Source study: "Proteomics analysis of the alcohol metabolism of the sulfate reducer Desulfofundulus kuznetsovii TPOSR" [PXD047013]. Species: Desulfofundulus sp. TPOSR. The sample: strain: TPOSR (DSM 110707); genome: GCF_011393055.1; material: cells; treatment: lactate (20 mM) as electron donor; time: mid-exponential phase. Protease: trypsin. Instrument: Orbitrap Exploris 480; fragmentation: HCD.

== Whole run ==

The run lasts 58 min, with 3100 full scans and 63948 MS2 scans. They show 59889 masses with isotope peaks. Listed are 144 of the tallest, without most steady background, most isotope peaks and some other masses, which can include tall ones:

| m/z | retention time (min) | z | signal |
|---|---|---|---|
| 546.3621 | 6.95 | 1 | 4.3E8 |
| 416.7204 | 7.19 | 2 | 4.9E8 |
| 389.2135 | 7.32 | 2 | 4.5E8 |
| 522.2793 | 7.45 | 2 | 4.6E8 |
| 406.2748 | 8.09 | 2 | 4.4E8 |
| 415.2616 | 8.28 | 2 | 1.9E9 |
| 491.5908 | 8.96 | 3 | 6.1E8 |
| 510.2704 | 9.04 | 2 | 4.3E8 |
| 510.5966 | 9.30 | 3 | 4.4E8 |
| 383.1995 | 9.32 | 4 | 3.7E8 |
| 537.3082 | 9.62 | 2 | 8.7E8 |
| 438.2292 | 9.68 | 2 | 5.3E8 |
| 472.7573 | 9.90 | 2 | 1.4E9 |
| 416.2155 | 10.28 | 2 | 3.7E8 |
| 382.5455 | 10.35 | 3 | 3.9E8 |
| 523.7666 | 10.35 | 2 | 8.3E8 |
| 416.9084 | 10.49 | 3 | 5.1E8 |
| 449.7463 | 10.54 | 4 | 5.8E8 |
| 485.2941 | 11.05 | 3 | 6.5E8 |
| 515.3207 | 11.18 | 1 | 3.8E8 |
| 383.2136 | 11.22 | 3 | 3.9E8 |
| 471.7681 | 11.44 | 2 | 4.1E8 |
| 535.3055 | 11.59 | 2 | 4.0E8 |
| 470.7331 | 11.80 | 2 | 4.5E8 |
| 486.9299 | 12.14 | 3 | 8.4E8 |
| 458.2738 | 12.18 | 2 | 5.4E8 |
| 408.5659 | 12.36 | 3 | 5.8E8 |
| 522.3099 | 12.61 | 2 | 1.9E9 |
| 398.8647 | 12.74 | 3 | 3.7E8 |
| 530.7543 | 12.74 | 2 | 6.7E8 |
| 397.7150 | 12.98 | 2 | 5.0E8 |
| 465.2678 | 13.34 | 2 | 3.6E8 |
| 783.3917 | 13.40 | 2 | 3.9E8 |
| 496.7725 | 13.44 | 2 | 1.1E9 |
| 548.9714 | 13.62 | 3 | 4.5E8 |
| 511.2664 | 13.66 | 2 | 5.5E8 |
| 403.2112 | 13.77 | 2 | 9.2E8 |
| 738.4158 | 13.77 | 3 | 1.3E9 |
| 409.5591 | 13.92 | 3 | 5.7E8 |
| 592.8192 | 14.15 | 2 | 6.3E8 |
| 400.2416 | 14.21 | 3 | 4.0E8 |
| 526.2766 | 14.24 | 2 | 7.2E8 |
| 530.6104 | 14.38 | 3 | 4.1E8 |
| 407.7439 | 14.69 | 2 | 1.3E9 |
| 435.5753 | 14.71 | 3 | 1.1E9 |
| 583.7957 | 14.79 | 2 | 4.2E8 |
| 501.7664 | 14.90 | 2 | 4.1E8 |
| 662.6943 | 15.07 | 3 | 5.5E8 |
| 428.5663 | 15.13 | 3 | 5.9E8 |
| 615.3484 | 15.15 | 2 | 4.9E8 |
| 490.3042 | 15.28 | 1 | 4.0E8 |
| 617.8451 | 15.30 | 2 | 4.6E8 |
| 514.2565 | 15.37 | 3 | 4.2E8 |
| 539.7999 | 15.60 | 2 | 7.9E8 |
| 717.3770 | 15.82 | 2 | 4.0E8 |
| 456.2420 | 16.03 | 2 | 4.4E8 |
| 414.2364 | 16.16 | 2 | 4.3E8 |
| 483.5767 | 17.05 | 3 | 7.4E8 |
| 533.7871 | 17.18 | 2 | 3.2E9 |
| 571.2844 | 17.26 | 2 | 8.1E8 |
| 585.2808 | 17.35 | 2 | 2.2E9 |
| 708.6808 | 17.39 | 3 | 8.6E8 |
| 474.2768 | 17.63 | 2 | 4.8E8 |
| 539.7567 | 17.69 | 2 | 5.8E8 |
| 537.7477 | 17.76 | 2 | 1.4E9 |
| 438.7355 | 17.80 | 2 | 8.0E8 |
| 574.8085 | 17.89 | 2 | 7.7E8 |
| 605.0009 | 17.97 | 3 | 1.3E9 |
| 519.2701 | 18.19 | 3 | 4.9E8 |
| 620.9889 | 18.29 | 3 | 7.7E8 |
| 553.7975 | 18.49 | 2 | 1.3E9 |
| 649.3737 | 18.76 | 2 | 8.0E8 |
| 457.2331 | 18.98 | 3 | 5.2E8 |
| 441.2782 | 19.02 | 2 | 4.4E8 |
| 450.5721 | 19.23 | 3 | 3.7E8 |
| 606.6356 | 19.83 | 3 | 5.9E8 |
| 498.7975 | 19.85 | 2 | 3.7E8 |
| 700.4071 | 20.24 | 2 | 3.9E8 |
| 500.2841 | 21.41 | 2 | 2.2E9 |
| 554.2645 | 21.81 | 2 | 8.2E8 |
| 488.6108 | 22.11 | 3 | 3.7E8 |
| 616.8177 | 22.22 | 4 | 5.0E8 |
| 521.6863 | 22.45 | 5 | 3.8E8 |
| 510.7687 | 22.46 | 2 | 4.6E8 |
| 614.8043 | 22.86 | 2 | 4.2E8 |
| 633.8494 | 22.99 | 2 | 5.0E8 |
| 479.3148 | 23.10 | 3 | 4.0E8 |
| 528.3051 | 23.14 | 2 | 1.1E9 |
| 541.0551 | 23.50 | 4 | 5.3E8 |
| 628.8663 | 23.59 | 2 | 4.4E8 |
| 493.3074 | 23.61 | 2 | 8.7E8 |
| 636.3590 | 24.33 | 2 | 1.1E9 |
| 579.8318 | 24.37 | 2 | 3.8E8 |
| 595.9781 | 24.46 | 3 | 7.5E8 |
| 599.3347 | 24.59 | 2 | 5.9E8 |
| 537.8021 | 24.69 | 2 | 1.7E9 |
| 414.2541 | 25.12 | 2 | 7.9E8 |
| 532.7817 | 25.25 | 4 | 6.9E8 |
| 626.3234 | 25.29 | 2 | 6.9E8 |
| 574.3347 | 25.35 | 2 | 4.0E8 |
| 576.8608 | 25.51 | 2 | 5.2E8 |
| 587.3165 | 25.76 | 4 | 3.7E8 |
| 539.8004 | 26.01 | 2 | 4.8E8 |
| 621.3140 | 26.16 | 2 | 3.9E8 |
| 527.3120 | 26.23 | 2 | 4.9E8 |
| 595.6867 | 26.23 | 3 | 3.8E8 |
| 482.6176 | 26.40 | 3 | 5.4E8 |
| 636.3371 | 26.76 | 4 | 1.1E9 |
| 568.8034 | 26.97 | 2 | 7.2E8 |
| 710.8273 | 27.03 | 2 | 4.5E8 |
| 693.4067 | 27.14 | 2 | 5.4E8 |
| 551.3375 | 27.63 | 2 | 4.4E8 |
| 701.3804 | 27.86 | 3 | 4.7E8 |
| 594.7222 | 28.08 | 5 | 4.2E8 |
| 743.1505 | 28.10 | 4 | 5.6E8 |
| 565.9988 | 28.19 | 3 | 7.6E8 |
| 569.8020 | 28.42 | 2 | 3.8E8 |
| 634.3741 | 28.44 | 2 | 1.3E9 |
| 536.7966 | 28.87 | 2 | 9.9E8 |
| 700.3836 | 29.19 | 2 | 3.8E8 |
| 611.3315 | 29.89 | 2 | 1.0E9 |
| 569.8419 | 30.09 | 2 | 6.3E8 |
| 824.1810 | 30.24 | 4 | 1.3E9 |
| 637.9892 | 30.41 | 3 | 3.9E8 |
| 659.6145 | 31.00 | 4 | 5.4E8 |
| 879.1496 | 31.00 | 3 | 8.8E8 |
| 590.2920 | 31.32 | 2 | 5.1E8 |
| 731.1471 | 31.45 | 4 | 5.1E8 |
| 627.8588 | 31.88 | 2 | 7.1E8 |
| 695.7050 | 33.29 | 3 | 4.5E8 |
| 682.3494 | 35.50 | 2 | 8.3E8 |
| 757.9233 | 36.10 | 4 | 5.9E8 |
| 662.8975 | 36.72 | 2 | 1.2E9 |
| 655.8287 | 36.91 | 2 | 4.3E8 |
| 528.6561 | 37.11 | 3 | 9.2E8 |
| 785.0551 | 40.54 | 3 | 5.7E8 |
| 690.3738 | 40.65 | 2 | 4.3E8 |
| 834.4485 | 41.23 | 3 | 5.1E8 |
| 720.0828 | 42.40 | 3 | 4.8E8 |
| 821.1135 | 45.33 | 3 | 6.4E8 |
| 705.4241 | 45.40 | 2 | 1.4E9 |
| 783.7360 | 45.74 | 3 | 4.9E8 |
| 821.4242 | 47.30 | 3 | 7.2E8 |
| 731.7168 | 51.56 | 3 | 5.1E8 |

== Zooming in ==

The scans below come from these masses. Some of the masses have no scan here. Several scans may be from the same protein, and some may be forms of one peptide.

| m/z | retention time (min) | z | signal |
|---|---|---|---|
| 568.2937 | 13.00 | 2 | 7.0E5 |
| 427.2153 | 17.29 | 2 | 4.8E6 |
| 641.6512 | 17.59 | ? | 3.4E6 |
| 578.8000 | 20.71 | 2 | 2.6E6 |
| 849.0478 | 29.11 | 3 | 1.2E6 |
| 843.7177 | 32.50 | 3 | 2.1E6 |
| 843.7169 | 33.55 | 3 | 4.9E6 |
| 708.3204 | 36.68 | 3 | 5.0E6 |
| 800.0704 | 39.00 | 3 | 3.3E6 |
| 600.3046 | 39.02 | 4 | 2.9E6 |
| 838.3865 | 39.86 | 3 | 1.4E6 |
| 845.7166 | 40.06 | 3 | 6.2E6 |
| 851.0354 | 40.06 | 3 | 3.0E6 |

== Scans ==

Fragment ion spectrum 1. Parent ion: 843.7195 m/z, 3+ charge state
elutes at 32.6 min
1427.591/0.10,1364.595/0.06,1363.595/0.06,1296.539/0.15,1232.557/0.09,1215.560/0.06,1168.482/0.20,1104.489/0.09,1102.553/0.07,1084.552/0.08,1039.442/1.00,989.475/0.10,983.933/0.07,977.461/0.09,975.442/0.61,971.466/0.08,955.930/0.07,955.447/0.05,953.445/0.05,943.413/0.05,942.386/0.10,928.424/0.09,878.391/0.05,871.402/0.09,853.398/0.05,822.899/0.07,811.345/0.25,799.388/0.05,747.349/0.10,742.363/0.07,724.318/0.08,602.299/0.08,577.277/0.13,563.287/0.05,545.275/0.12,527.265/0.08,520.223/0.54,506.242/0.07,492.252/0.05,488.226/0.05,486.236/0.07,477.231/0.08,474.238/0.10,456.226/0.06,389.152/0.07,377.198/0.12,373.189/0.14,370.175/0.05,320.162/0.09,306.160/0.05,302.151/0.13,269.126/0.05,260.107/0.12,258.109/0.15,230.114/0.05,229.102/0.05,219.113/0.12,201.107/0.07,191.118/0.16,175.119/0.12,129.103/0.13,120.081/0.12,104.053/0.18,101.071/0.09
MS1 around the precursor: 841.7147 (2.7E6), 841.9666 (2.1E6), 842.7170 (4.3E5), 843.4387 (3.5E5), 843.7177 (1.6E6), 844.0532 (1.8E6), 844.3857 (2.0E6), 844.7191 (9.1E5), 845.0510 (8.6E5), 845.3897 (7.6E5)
Peak annotations:
* 175.119 = y1+ +R
* 306.160 = y2+ +M
* 377.198 = y3+ +A
* 506.242 = y4+ +E
* 577.277 = y5+ +A
* 724.318 = y6+ +M[Oxidation]
* 811.345 = y7+ +S
* 942.386 = y8+ +M
* 1039.442 = y9+ +P
* 520.223 = y9++
* 1168.482 = y10+ +E
* 1296.539 = y11+ +Q
* 1427.591 = y12+ +M
* 878.391 = y15++ +NTL
* 983.933 = y18++ +GPG
* 219.113 = b2+ +AF
* 320.162 = b3+ +T
* 492.252 = b5+ +AT
* 563.287 = b6+ +A
* 989.475 = b11+
* 1102.553 = b12+ +L
* 488.226 = y4-H2O+
* 747.349 = y7-CH4SO+
* 975.442 = y9-CH4SO+
* 1104.489 = y10-CH4SO+
* 302.151 = b3-H2O+
* 373.189 = b4-H2O+
* 474.238 = b5-H2O+
* 545.275 = b6-H2O+
* 602.299 = b7-H2O+
* 871.402 = b10-NH3+
* 971.466 = b11-H2O+
* 1084.552 = b12-H2O+
* 191.118 = a2+
* 201.107 = int. PM-CO
* 229.102 = int. PM
* 230.114 = int. TAG
* 258.109 = int. QE
* 260.107 = int. MQ
* 269.126 = int. PGN
* 370.175 = int. PGNT
* 389.152 = int. MQE
* 101.071 = imm(Q)
* 104.053 = imm(M)
* 120.081 = imm(F)
Sequence: AFTATAGPGNTLMQEPMSM[Oxidation]AEAMR
Confidence in the match: 99%

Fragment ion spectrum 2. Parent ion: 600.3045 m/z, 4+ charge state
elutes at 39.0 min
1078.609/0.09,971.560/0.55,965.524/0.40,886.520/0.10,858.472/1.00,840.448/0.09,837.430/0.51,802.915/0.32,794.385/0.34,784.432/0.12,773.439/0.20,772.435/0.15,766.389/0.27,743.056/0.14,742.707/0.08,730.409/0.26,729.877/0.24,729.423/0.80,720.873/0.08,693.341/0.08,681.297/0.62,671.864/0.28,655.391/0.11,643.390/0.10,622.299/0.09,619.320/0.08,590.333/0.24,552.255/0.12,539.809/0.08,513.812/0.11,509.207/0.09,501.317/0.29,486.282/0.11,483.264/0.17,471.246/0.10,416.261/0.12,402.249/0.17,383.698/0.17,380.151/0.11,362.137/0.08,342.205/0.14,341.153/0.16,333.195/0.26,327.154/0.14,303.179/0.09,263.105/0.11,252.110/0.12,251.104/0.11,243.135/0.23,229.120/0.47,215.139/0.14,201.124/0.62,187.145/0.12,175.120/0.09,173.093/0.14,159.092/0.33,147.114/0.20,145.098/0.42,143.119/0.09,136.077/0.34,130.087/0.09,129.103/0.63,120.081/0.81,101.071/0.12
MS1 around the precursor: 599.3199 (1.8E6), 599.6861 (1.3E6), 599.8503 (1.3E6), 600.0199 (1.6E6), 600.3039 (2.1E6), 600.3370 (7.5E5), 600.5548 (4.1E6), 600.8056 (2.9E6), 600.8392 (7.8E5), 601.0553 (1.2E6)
Peak annotations:
* 147.114 = y1+ +K
* 333.195 = y2+ +W
* 619.320 = y5+ +NTA
* 766.389 = y6+ +F
* 383.698 = y6++
* 837.430 = y7+ +A
* 965.524 = y8+ +K
* 483.264 = y8++
* 1078.609 = y9+ +I
* 539.809 = y9++
* 590.333 = y10++ +T
* 671.864 = y11++ +Y
* 802.915 = y13++ +FD
* 742.707 = y18+++
* 173.093 = b2+ +TA
* 552.255 = b5+ +NHQ
* 681.297 = b6+ +E
* 341.153 = b6++
* 794.385 = b7+ +L
* 129.103 = y1-H2O+
* 130.087 = y1-NH3+
* 145.098 = a2+
* 187.145 = int. TI-CO
* 215.139 = int. TI
* 243.135 = int. EL
* 252.110 = int. NH
* 263.105 = int. FD
* 101.071 = imm(Q)
* 120.081 = imm(F)
* 136.077 = imm(Y)
* 159.092 = imm(W)
Sequence: TANHQELFDYTIKAFNTAWK
Confidence in the match: 99%

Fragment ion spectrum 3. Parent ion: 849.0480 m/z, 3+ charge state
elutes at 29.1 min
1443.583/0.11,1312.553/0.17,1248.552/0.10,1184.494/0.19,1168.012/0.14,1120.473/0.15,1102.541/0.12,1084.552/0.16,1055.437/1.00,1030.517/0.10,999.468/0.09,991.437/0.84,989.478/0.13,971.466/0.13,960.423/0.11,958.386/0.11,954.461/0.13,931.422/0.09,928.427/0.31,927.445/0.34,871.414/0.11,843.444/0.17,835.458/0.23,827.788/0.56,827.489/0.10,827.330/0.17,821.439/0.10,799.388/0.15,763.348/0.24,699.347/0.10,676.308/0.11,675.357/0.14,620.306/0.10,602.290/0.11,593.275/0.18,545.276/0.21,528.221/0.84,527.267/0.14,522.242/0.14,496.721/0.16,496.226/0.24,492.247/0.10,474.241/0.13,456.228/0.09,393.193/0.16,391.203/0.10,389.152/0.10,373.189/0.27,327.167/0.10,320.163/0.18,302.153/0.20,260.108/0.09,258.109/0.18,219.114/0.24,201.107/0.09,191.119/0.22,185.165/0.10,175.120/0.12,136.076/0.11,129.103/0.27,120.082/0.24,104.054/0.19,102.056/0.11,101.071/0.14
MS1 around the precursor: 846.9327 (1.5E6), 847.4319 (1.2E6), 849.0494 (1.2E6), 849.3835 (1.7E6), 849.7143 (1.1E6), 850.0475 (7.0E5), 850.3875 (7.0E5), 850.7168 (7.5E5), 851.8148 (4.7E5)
Relative to scan 1, this peptide measures about 15.99 Da heavier. The peaks in common include scan 1's b2+, b3+, b5+, b11+ and y1+. Shifted by that mass: scan 1's y3+ to 393.193, y5+ to 593.275, y7+ to 827.330, y8+ to 958.386, y9+ to 1055.437.
Peak annotations:
* 175.120 = y1+ +R
* 393.193 = y3+ +AM[Oxidation]
* 522.242 = y4+ +E
* 593.275 = y5+ +A
* 827.330 = y7+ +SM[Oxidation]
* 958.386 = y8+ +M
* 1055.437 = y9+ +P
* 528.221 = y9++
* 1184.494 = y10+ +E
* 1312.553 = y11+ +Q
* 1443.583 = y12+ +M
* 219.114 = b2+ +AF
* 320.163 = b3+ +T
* 391.203 = b4+ +A
* 492.247 = b5+ +T
* 620.306 = b7+ +AG
* 989.478 = b11+
* 676.308 = y6-CH4SO+
* 763.348 = y7-CH4SO+
* 991.437 = y9-CH4SO+
* 496.226 = y9-CH4SO++
* 201.107 = b2-H2O+
* 302.153 = b3-H2O+
* 373.189 = b4-H2O+
* 474.241 = b5-H2O+
* 545.276 = b6-H2O+
* 602.290 = b7-H2O+
* 699.347 = b8-H2O+
* 971.466 = b11-H2O+
* 1084.552 = b12-H2O+
* 191.119 = a2+
* 258.109 = int. QE
* 260.108 = int. MQ
* 327.167 = int. TAGP
* 389.152 = int. MQE
* 101.071 = imm(Q)
* 102.056 = imm(E)
* 104.054 = imm(M)
* 120.082 = imm(F)
Sequence: AFTATAGPGNTLMQEPMSM[Oxidation]AEAM[Oxidation]R
Confidence in the match: 90%
Could also be: AFTATAGPGNTLMQEPM[Oxidation]SMAEAM[Oxidation]R (10%)
Too few site-determining ions to place the modification firmly.

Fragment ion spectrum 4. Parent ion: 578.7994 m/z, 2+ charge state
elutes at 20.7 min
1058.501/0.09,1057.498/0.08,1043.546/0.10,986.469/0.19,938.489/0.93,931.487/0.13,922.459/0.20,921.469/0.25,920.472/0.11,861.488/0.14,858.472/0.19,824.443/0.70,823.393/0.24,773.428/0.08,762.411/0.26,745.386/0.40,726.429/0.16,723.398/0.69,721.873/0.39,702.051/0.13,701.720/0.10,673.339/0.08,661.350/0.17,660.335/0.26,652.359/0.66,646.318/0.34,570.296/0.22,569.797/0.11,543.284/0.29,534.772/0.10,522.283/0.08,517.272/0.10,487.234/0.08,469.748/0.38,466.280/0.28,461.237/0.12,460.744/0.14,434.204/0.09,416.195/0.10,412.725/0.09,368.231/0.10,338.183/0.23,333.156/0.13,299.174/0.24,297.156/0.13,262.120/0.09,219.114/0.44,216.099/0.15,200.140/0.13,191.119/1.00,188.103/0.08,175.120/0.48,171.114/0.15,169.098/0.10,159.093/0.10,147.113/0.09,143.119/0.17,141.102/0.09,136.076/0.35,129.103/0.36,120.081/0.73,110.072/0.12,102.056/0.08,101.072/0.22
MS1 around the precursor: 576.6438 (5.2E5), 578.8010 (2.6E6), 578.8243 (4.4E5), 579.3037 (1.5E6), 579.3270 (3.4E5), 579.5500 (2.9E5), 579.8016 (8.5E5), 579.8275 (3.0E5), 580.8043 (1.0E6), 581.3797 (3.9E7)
Peak annotations:
* 175.120 = y1+ +R
* 338.183 = y2+ +Y
* 466.280 = y3+ +K
* 652.359 = y4+ +W
* 723.398 = y5+ +A
* 824.443 = y6+ +T
* 412.725 = y6++
* 938.489 = y7+ +N
* 469.748 = y7++
* 543.284 = y8++ +F
* 219.114 = b2+ +AF
* 333.156 = b3+ +N
* 434.204 = b4+ +T
* 920.472 = y7-H2O+
* 921.469 = y7-NH3+
* 460.744 = y7-H2O++
* 461.237 = y7-NH3++
* 534.772 = y8-NH3++
* 416.195 = b4-H2O+
* 487.234 = b5-H2O+
* 191.119 = a2+
* 569.797 = precursor-H2O++
* 188.103 = int. NT-CO
* 216.099 = int. NT
* 262.120 = int. FN
* 120.081 = imm(F)
* 136.076 = imm(Y)
* 159.093 = imm(W)
Sequence: AFNTAWKYR
Confidence in the match: 99%

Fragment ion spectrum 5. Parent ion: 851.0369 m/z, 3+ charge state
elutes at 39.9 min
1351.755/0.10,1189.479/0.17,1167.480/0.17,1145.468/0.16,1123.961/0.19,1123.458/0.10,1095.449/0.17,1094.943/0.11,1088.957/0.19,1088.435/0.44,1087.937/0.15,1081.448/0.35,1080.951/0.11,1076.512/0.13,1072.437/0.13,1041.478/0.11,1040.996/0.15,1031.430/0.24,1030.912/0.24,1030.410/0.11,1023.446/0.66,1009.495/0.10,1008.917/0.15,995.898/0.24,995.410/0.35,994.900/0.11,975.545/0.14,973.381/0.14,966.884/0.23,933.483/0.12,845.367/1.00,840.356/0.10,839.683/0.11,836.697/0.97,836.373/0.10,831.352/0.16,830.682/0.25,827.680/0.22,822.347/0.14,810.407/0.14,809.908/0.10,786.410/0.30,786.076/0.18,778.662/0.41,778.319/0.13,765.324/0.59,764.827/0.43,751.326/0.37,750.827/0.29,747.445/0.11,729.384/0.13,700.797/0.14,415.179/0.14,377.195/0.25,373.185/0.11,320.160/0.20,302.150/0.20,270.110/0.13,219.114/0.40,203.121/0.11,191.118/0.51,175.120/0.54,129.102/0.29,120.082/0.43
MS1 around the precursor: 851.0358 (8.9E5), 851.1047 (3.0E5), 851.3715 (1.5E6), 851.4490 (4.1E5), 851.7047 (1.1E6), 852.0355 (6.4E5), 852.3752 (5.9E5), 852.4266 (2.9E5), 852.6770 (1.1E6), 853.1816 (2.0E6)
Peak annotations:
* 175.120 = y1+ +R
* 377.195 = y3+ +AM
* 1023.446 = y9+
* 994.900 = y18++
* 1030.410 = y19++ +A
* 1080.951 = y20++ +T
* 219.114 = b2+ +AF
* 320.160 = b3+ +T
* 778.319 = y7-NH3+
* 1072.437 = y20-NH3++
* 302.150 = b3-H2O+
* 373.185 = b4-H2O+
* 191.118 = a2+
* 845.367 = precursor-NH3+++
* 120.082 = imm(F)
* 1030.912 = y19++ isotope
Sequence: AFTATAGPGNTLMQEPMSMAEAMR + a potassium ion in place of a proton (+37.956 Da) (site open)
Confidence in the match: 40%
Could also be: something else (60%)

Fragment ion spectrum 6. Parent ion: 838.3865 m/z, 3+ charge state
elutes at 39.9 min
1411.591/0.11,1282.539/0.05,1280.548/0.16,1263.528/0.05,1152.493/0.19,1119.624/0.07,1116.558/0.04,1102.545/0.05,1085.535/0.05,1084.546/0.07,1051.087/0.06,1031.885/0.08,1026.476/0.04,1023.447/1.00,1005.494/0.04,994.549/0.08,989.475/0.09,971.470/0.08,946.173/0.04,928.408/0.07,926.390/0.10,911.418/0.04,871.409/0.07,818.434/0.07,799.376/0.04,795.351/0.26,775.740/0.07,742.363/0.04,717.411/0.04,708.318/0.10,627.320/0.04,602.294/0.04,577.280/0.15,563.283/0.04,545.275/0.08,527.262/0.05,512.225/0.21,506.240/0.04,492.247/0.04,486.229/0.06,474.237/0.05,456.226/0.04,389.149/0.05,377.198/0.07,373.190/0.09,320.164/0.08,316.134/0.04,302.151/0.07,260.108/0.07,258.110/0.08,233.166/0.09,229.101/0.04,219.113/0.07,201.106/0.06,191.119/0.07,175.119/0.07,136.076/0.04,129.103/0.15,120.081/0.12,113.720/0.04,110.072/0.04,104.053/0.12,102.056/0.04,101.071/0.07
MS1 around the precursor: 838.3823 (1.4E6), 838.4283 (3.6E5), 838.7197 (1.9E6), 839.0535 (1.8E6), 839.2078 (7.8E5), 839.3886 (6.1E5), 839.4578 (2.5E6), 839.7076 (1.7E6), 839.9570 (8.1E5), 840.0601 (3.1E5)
Relative to scan 1, this peptide measures about 16.00 Da lighter. The peaks in common include that scan's b5+, b6+, b11+, b12+, y1+, y3+, y4+ and y5+. Moved by the same mass, divided by the ion's charge: that scan's y6+ to 708.318, y7+ to 795.351, y8+ to 926.390, y9+ to 1023.447, y9++ to 512.225.
Peak annotations:
* 175.119 = y1+ +R
* 377.198 = y3+ +AM
* 506.240 = y4+ +E
* 577.280 = y5+ +A
* 708.318 = y6+ +M
* 795.351 = y7+ +S
* 926.390 = y8+ +M
* 1023.447 = y9+ +P
* 512.225 = y9++
* 1152.493 = y10+ +E
* 1280.548 = y11+ +Q
* 1411.591 = y12+ +M
* 219.113 = b2+ +AF
* 320.164 = b3+ +T
* 492.247 = b5+ +AT
* 563.283 = b6+ +A
* 989.475 = b11+
* 1102.545 = b12+ +L
* 1263.528 = y11-NH3+
* 302.151 = b3-H2O+
* 373.190 = b4-H2O+
* 474.237 = b5-H2O+
* 545.275 = b6-H2O+
* 602.294 = b7-H2O+
* 871.409 = b10-NH3+
* 971.470 = b11-H2O+
* 1084.546 = b12-H2O+
* 1085.535 = b12-NH3+
* 191.119 = a2+
* 201.106 = int. PM-CO
* 229.101 = int. PM
* 258.110 = int. QE
* 260.108 = int. MQ
* 316.134 = int. PMS
* 389.149 = int. MQE
* 101.071 = imm(Q)
* 102.056 = imm(E)
* 104.053 = imm(M)
* 120.081 = imm(F)
Sequence: AFTATAGPGNTLMQEPMSMAEAMR
Confidence in the match: 99%

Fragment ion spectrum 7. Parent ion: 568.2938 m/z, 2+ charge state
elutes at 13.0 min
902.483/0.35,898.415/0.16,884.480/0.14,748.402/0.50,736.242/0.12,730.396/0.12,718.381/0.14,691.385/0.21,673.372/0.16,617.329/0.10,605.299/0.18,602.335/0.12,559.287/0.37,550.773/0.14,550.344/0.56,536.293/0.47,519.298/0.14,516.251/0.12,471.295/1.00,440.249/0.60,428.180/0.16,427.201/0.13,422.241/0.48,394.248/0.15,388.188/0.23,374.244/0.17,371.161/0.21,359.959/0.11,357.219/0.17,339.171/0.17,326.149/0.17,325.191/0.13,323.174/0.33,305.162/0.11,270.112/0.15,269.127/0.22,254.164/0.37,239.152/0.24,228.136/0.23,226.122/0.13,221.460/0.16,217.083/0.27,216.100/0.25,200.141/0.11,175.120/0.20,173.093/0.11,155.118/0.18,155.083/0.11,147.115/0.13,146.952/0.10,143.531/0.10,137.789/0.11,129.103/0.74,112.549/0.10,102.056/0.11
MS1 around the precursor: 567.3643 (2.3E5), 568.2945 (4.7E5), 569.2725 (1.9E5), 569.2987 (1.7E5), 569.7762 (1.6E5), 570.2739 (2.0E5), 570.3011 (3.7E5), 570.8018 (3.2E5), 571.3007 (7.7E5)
Peak annotations:
* 388.188 = y4+
* 516.251 = y6+ +AG
* 200.141 = b2+ +KA
* 519.298 = b5+ +FTA
* 691.385 = b7+ +TA
* 748.402 = b8+ +G
* 902.483 = b10+ +PG
* 102.056 = y1-H2O+
* 216.100 = y2-H2O+
* 217.083 = y2-NH3+
* 371.161 = y4-NH3+
* 427.201 = y5-H2O+
* 428.180 = y5-NH3+
* 602.335 = b6-H2O+
* 673.372 = b7-H2O+
* 730.396 = b8-H2O+
* 884.480 = b10-H2O+
* 559.287 = precursor-H2O++
* 226.122 = int. AGP
* 269.127 = int. PGN
* 326.149 = int. GPGN
Sequence: KAFTATAGPGNT
Confidence in the match: 99%

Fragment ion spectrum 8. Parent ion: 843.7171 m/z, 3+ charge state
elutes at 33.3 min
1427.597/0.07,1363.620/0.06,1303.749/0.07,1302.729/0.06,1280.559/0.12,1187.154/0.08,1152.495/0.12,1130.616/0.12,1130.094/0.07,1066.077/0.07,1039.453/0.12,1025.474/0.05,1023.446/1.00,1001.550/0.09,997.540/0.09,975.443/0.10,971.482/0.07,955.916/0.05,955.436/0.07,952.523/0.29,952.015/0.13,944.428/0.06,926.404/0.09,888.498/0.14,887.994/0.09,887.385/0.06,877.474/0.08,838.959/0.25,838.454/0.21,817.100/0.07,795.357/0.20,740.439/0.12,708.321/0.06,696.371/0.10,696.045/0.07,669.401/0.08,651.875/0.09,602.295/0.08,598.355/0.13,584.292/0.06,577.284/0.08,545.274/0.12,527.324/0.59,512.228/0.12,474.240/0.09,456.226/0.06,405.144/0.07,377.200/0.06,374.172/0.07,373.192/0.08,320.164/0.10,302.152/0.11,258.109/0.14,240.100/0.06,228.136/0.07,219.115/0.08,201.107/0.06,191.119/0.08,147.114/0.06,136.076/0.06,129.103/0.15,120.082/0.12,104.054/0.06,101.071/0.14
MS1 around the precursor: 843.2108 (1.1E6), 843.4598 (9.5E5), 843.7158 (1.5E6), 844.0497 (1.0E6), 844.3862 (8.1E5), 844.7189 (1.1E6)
Same precursor as scan 1. A modification may sit on another residue here, which would move the fragments between the two sites. Shared peaks include that scan's b2+, b3+, y3+, y5+ and y12+.
Peak annotations:
* 377.200 = y3+ +AMR
* 577.284 = y5+ +AE
* 708.321 = y6+ +M
* 795.357 = y7+ +S
* 926.404 = y8+ +M
* 1023.446 = y9+ +P
* 512.228 = y9++
* 1152.495 = y10+ +E
* 1280.559 = y11+ +Q
* 1427.597 = y12+ +M[Oxidation]
* 955.436 = y17++
* 219.115 = b2+ +AF
* 320.164 = b3+ +T
* 201.107 = b2-H2O+
* 302.152 = b3-H2O+
* 373.192 = b4-H2O+
* 474.240 = b5-H2O+
* 545.274 = b6-H2O+
* 602.295 = b7-H2O+
* 971.482 = b11-H2O+
* 191.119 = a2+
* 101.071 = imm(Q)
* 104.054 = imm(M)
* 120.082 = imm(F)
Sequence: AFTATAGPGNTLM[Oxidation]QEPMSMAEAMR
Confidence in the match: 99%
Likely also present: MRKFKVLVNGEPFEVQVQEIQEAAAPPSVK [z=4] - y1+ 147.114, y5+ 527.324, y7+ 669.401, y8+ 740.439, y10+ 997.540

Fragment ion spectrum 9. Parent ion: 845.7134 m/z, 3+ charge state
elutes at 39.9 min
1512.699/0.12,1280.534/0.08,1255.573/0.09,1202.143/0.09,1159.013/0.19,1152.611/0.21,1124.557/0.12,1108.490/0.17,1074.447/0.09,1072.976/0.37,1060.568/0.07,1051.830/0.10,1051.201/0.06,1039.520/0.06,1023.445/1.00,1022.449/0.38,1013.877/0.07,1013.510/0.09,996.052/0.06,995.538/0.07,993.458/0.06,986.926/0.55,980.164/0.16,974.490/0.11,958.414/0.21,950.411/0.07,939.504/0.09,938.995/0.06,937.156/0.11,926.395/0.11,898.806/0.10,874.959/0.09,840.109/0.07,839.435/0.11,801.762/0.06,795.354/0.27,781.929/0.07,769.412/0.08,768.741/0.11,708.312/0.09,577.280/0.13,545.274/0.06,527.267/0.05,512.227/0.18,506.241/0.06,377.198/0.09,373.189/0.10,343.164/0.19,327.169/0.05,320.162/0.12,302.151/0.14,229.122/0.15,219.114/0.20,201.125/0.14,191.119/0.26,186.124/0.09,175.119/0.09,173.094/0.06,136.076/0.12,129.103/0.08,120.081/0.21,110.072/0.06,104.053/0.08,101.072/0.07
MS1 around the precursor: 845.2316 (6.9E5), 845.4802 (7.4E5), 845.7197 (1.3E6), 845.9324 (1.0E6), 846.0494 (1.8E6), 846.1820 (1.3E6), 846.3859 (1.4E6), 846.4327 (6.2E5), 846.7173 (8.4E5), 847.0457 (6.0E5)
Peak annotations: no ion series assigned
Sequence: unknown

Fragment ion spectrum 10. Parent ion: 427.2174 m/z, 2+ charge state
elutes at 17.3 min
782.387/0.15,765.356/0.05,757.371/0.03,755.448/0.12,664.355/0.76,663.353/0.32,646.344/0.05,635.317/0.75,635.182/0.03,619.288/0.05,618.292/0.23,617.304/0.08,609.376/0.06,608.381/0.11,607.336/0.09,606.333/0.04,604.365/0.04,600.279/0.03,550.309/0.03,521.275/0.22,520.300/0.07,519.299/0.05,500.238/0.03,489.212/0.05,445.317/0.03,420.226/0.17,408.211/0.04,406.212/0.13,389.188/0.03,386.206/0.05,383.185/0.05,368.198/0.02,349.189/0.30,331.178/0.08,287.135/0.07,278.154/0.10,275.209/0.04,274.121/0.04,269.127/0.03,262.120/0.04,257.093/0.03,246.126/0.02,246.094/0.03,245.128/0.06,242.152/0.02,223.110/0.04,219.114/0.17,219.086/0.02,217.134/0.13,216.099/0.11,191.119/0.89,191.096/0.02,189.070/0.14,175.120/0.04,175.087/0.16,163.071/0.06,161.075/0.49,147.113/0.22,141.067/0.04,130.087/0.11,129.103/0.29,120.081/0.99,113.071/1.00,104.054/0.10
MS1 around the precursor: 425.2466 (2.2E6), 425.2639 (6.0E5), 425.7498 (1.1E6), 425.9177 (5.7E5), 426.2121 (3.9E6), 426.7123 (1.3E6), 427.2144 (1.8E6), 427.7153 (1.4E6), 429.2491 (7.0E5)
Against scan 4, this peptide measures about 303.16 Da lighter. The peaks in common include that scan's b2+. Shifted by that mass: that scan's y4+ to 349.189 (y2+ here), y5+ to 420.226 (y3+ here), y6+ to 521.275 (y4+ here), y7+ to 635.317 (y5+ here).
Peak annotations:
* 147.113 = y1+ +K
* 349.189 = y2+ +W[Oxidation]
* 420.226 = y3+ +A
* 521.275 = y4+ +T
* 635.317 = y5+ +N
* 782.387 = y6+ +F
* 219.114 = b2+ +AF
* 129.103 = y1-H2O+
* 130.087 = y1-NH3+
* 331.178 = y2-H2O+
* 617.304 = y5-H2O+
* 618.292 = y5-NH3+
* 765.356 = y6-NH3+
* 383.185 = y6-NH3++
* 191.119 = a2+
* 216.099 = int. NT
* 246.126 = int. AW[Oxidation]-CO
* 262.120 = int. FN
* 269.127 = int. NTA-H2O
* 274.121 = int. AW[Oxidation]
* 287.135 = int. NTA
* 489.212 = int. NTAW[Oxidation]
* 120.081 = imm(F)
Sequence: AFNTAW[Oxidation]K
Confidence in the match: 90%

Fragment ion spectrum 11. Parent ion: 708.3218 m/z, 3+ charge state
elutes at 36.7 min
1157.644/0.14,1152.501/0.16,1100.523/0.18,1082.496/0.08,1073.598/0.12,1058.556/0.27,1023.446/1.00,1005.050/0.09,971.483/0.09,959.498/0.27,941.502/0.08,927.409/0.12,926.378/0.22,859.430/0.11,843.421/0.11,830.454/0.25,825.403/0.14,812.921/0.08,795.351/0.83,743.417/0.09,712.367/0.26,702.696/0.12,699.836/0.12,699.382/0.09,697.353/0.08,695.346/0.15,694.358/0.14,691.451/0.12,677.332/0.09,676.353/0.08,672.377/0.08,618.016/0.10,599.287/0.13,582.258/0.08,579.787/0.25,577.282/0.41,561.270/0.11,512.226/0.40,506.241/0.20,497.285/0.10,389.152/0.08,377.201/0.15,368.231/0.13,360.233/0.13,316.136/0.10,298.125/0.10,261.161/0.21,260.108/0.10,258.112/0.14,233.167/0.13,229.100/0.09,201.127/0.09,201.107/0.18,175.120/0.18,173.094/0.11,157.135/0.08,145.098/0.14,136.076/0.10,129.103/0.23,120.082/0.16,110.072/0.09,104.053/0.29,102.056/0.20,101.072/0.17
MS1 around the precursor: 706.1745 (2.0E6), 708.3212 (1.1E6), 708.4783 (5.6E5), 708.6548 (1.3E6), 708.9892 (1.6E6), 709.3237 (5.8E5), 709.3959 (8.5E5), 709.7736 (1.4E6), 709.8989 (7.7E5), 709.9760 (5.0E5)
Compared with scan 6, the neutral mass is about 390.19 Da lighter. The peaks in common include that scan's y3+, y4+, y5+, y7+, y8+, y9+, y9++ and y10+. Shifted by that mass: scan 6's b6+ to 173.094 (b2+ here), b11+ to 599.287 (b7+ here), b12+ to 712.367 (b8+ here).
Peak annotations:
* 175.120 = y1+ +R
* 377.201 = y3+ +AM
* 506.241 = y4+ +E
* 577.282 = y5+ +A
* 795.351 = y7+ +SM
* 926.378 = y8+ +M
* 1023.446 = y9+ +P
* 512.226 = y9++
* 1152.501 = y10+ +E
* 173.094 = b2+ +TA
* 599.287 = b7+
* 712.367 = b8+ +L
* 843.421 = b9+ +M
* 971.483 = b10+ +Q
* 1100.523 = b11+ +E
* 582.258 = b7-NH3+
* 694.358 = b8-H2O+
* 695.346 = b8-NH3+
* 825.403 = b9-H2O+
* 1082.496 = b11-H2O+
* 145.098 = a2+
* 201.107 = int. PM-CO
* 229.100 = int. PM
* 258.112 = int. QE
* 260.108 = int. MQ
* 298.125 = int. PMS-H2O
* 316.136 = int. PMS
* 389.152 = int. MQE
* 101.072 = imm(Q)
* 102.056 = imm(E)
* 104.053 = imm(M)
Sequence: TAGPGNTLMQEPMSMAEAMR
Confidence in the match: 99%

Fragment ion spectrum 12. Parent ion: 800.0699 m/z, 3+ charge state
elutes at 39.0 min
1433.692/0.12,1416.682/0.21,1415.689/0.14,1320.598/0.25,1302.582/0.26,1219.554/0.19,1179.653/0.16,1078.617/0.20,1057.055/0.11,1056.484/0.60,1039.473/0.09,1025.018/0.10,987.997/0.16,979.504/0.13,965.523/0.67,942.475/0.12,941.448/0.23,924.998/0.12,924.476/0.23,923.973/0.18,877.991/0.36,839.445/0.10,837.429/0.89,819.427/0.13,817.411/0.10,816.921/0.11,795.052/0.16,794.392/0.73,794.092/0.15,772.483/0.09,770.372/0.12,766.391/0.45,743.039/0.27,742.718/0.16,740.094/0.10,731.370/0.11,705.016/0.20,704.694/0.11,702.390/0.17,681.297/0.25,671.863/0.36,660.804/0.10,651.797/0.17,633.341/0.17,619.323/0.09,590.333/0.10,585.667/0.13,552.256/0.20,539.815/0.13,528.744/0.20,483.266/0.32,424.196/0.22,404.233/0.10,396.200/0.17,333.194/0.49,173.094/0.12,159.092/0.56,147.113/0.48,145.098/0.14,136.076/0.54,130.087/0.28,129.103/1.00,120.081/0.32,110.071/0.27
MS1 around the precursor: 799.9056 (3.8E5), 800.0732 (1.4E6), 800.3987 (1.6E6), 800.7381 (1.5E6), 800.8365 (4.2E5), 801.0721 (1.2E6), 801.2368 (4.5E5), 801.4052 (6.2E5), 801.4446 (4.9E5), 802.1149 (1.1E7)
The same neutral mass as scan 2, at another charge and at about the same time. Recurring here: scan 2's y6+, y7+, y8+, y8++, y9+, y9++, y10++ and y11++.
Peak annotations:
* 147.113 = y1+ +K
* 333.194 = y2+ +W
* 404.233 = y3+ +A
* 619.323 = y5+ +NT
* 766.391 = y6+ +F
* 837.429 = y7+ +A
* 965.523 = y8+ +K
* 483.266 = y8++
* 1078.617 = y9+ +I
* 539.815 = y9++
* 1179.653 = y10+ +T
* 590.333 = y10++
* 671.863 = y11++ +Y
* 923.973 = y15++
* 987.997 = y16++ +Q
* 704.694 = y17+++ +H
* 173.094 = b2+ +TA
* 424.196 = b4+ +NH
* 552.256 = b5+ +Q
* 681.297 = b6+ +E
* 794.392 = b7+ +L
* 941.448 = b8+ +F
* 1056.484 = b9+ +D
* 528.744 = b9++
* 1219.554 = b10+ +Y
* 1320.598 = b11+ +T
* 660.804 = b11++
* 1433.692 = b12+ +I
* 816.921 = b14++ +KA
* 129.103 = y1-H2O+
* 130.087 = y1-NH3+
* 819.427 = y7-H2O+
* 979.504 = y16-NH3++
* 1039.473 = b9-NH3+
* 1302.582 = b11-H2O+
* 651.797 = b11-H2O++
* 1415.689 = b12-H2O+
* 145.098 = a2+
* 396.200 = a4+
* 110.071 = imm(H)
* 120.081 = imm(F)
* 136.076 = imm(Y)
* 159.092 = imm(W)
* 924.476 = y15++ isotope
* 1416.682 = b12-H2O+ isotope
Sequence: TANHQELFDYTIKAFNTAWK
Confidence in the match: 99%

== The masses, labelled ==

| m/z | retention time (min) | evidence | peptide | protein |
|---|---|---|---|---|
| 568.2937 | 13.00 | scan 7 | KAFTATAGPGNT | 2-oxoglutarate ferredoxin oxidoreductase subunit alpha (A0A1M6HUB1) |
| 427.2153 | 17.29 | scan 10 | AFNTAW[Oxidation]K | 2-oxoglutarate ferredoxin oxidoreductase subunit alpha (A0A1M6HUB1) |
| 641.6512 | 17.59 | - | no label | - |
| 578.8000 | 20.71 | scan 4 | AFNTAWKYR | 2-oxoglutarate ferredoxin oxidoreductase subunit alpha (A0A1M6HUB1) |
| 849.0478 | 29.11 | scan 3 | AFTATAGPGNTLMQEPMSM[Oxidation]AEAM[Oxidation]R (site uncertain) | 2-oxoglutarate ferredoxin oxidoreductase subunit alpha (A0A1M6HUB1) |
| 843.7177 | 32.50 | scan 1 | AFTATAGPGNTLMQEPMSM[Oxidation]AEAMR | 2-oxoglutarate ferredoxin oxidoreductase subunit alpha (A0A1M6HUB1) |
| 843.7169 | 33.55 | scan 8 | AFTATAGPGNTLM[Oxidation]QEPMSMAEAMR | 2-oxoglutarate ferredoxin oxidoreductase subunit alpha (A0A1M6HUB1) |
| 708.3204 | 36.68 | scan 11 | TAGPGNTLMQEPMSMAEAMR | 2-oxoglutarate ferredoxin oxidoreductase subunit alpha (A0A1M6HUB1) |
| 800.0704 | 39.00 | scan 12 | TANHQELFDYTIKAFNTAWK | 2-oxoglutarate ferredoxin oxidoreductase subunit alpha (A0A1M6HUB1) |
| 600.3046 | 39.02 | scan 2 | TANHQELFDYTIKAFNTAWK | 2-oxoglutarate ferredoxin oxidoreductase subunit alpha (A0A1M6HUB1) |
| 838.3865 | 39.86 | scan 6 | AFTATAGPGNTLMQEPMSMAEAMR | 2-oxoglutarate ferredoxin oxidoreductase subunit alpha (A0A1M6HUB1) |
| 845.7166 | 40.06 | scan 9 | no label | - |
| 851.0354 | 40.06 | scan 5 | AFTATAGPGNTLMQEPMSMAEAMR with a potassium ion in place of a proton (+37.956 Da) (unlocalised) (only a guess) | 2-oxoglutarate ferredoxin oxidoreductase subunit alpha (A0A1M6HUB1), if the peptide is right |

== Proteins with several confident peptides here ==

- Scans 1, 2, 3, 4, 6, 7, 8, 10, 11 and 12: 6 peptides of 2-oxoglutarate ferredoxin oxidoreductase subunit alpha (SAMN02745219_02100, A0A1M6HUB1, Desulfofundulus thermosubterraneus). These scans cover residues 80-104 and 147-168 of its 362 residues. Scan 5 may belong here too.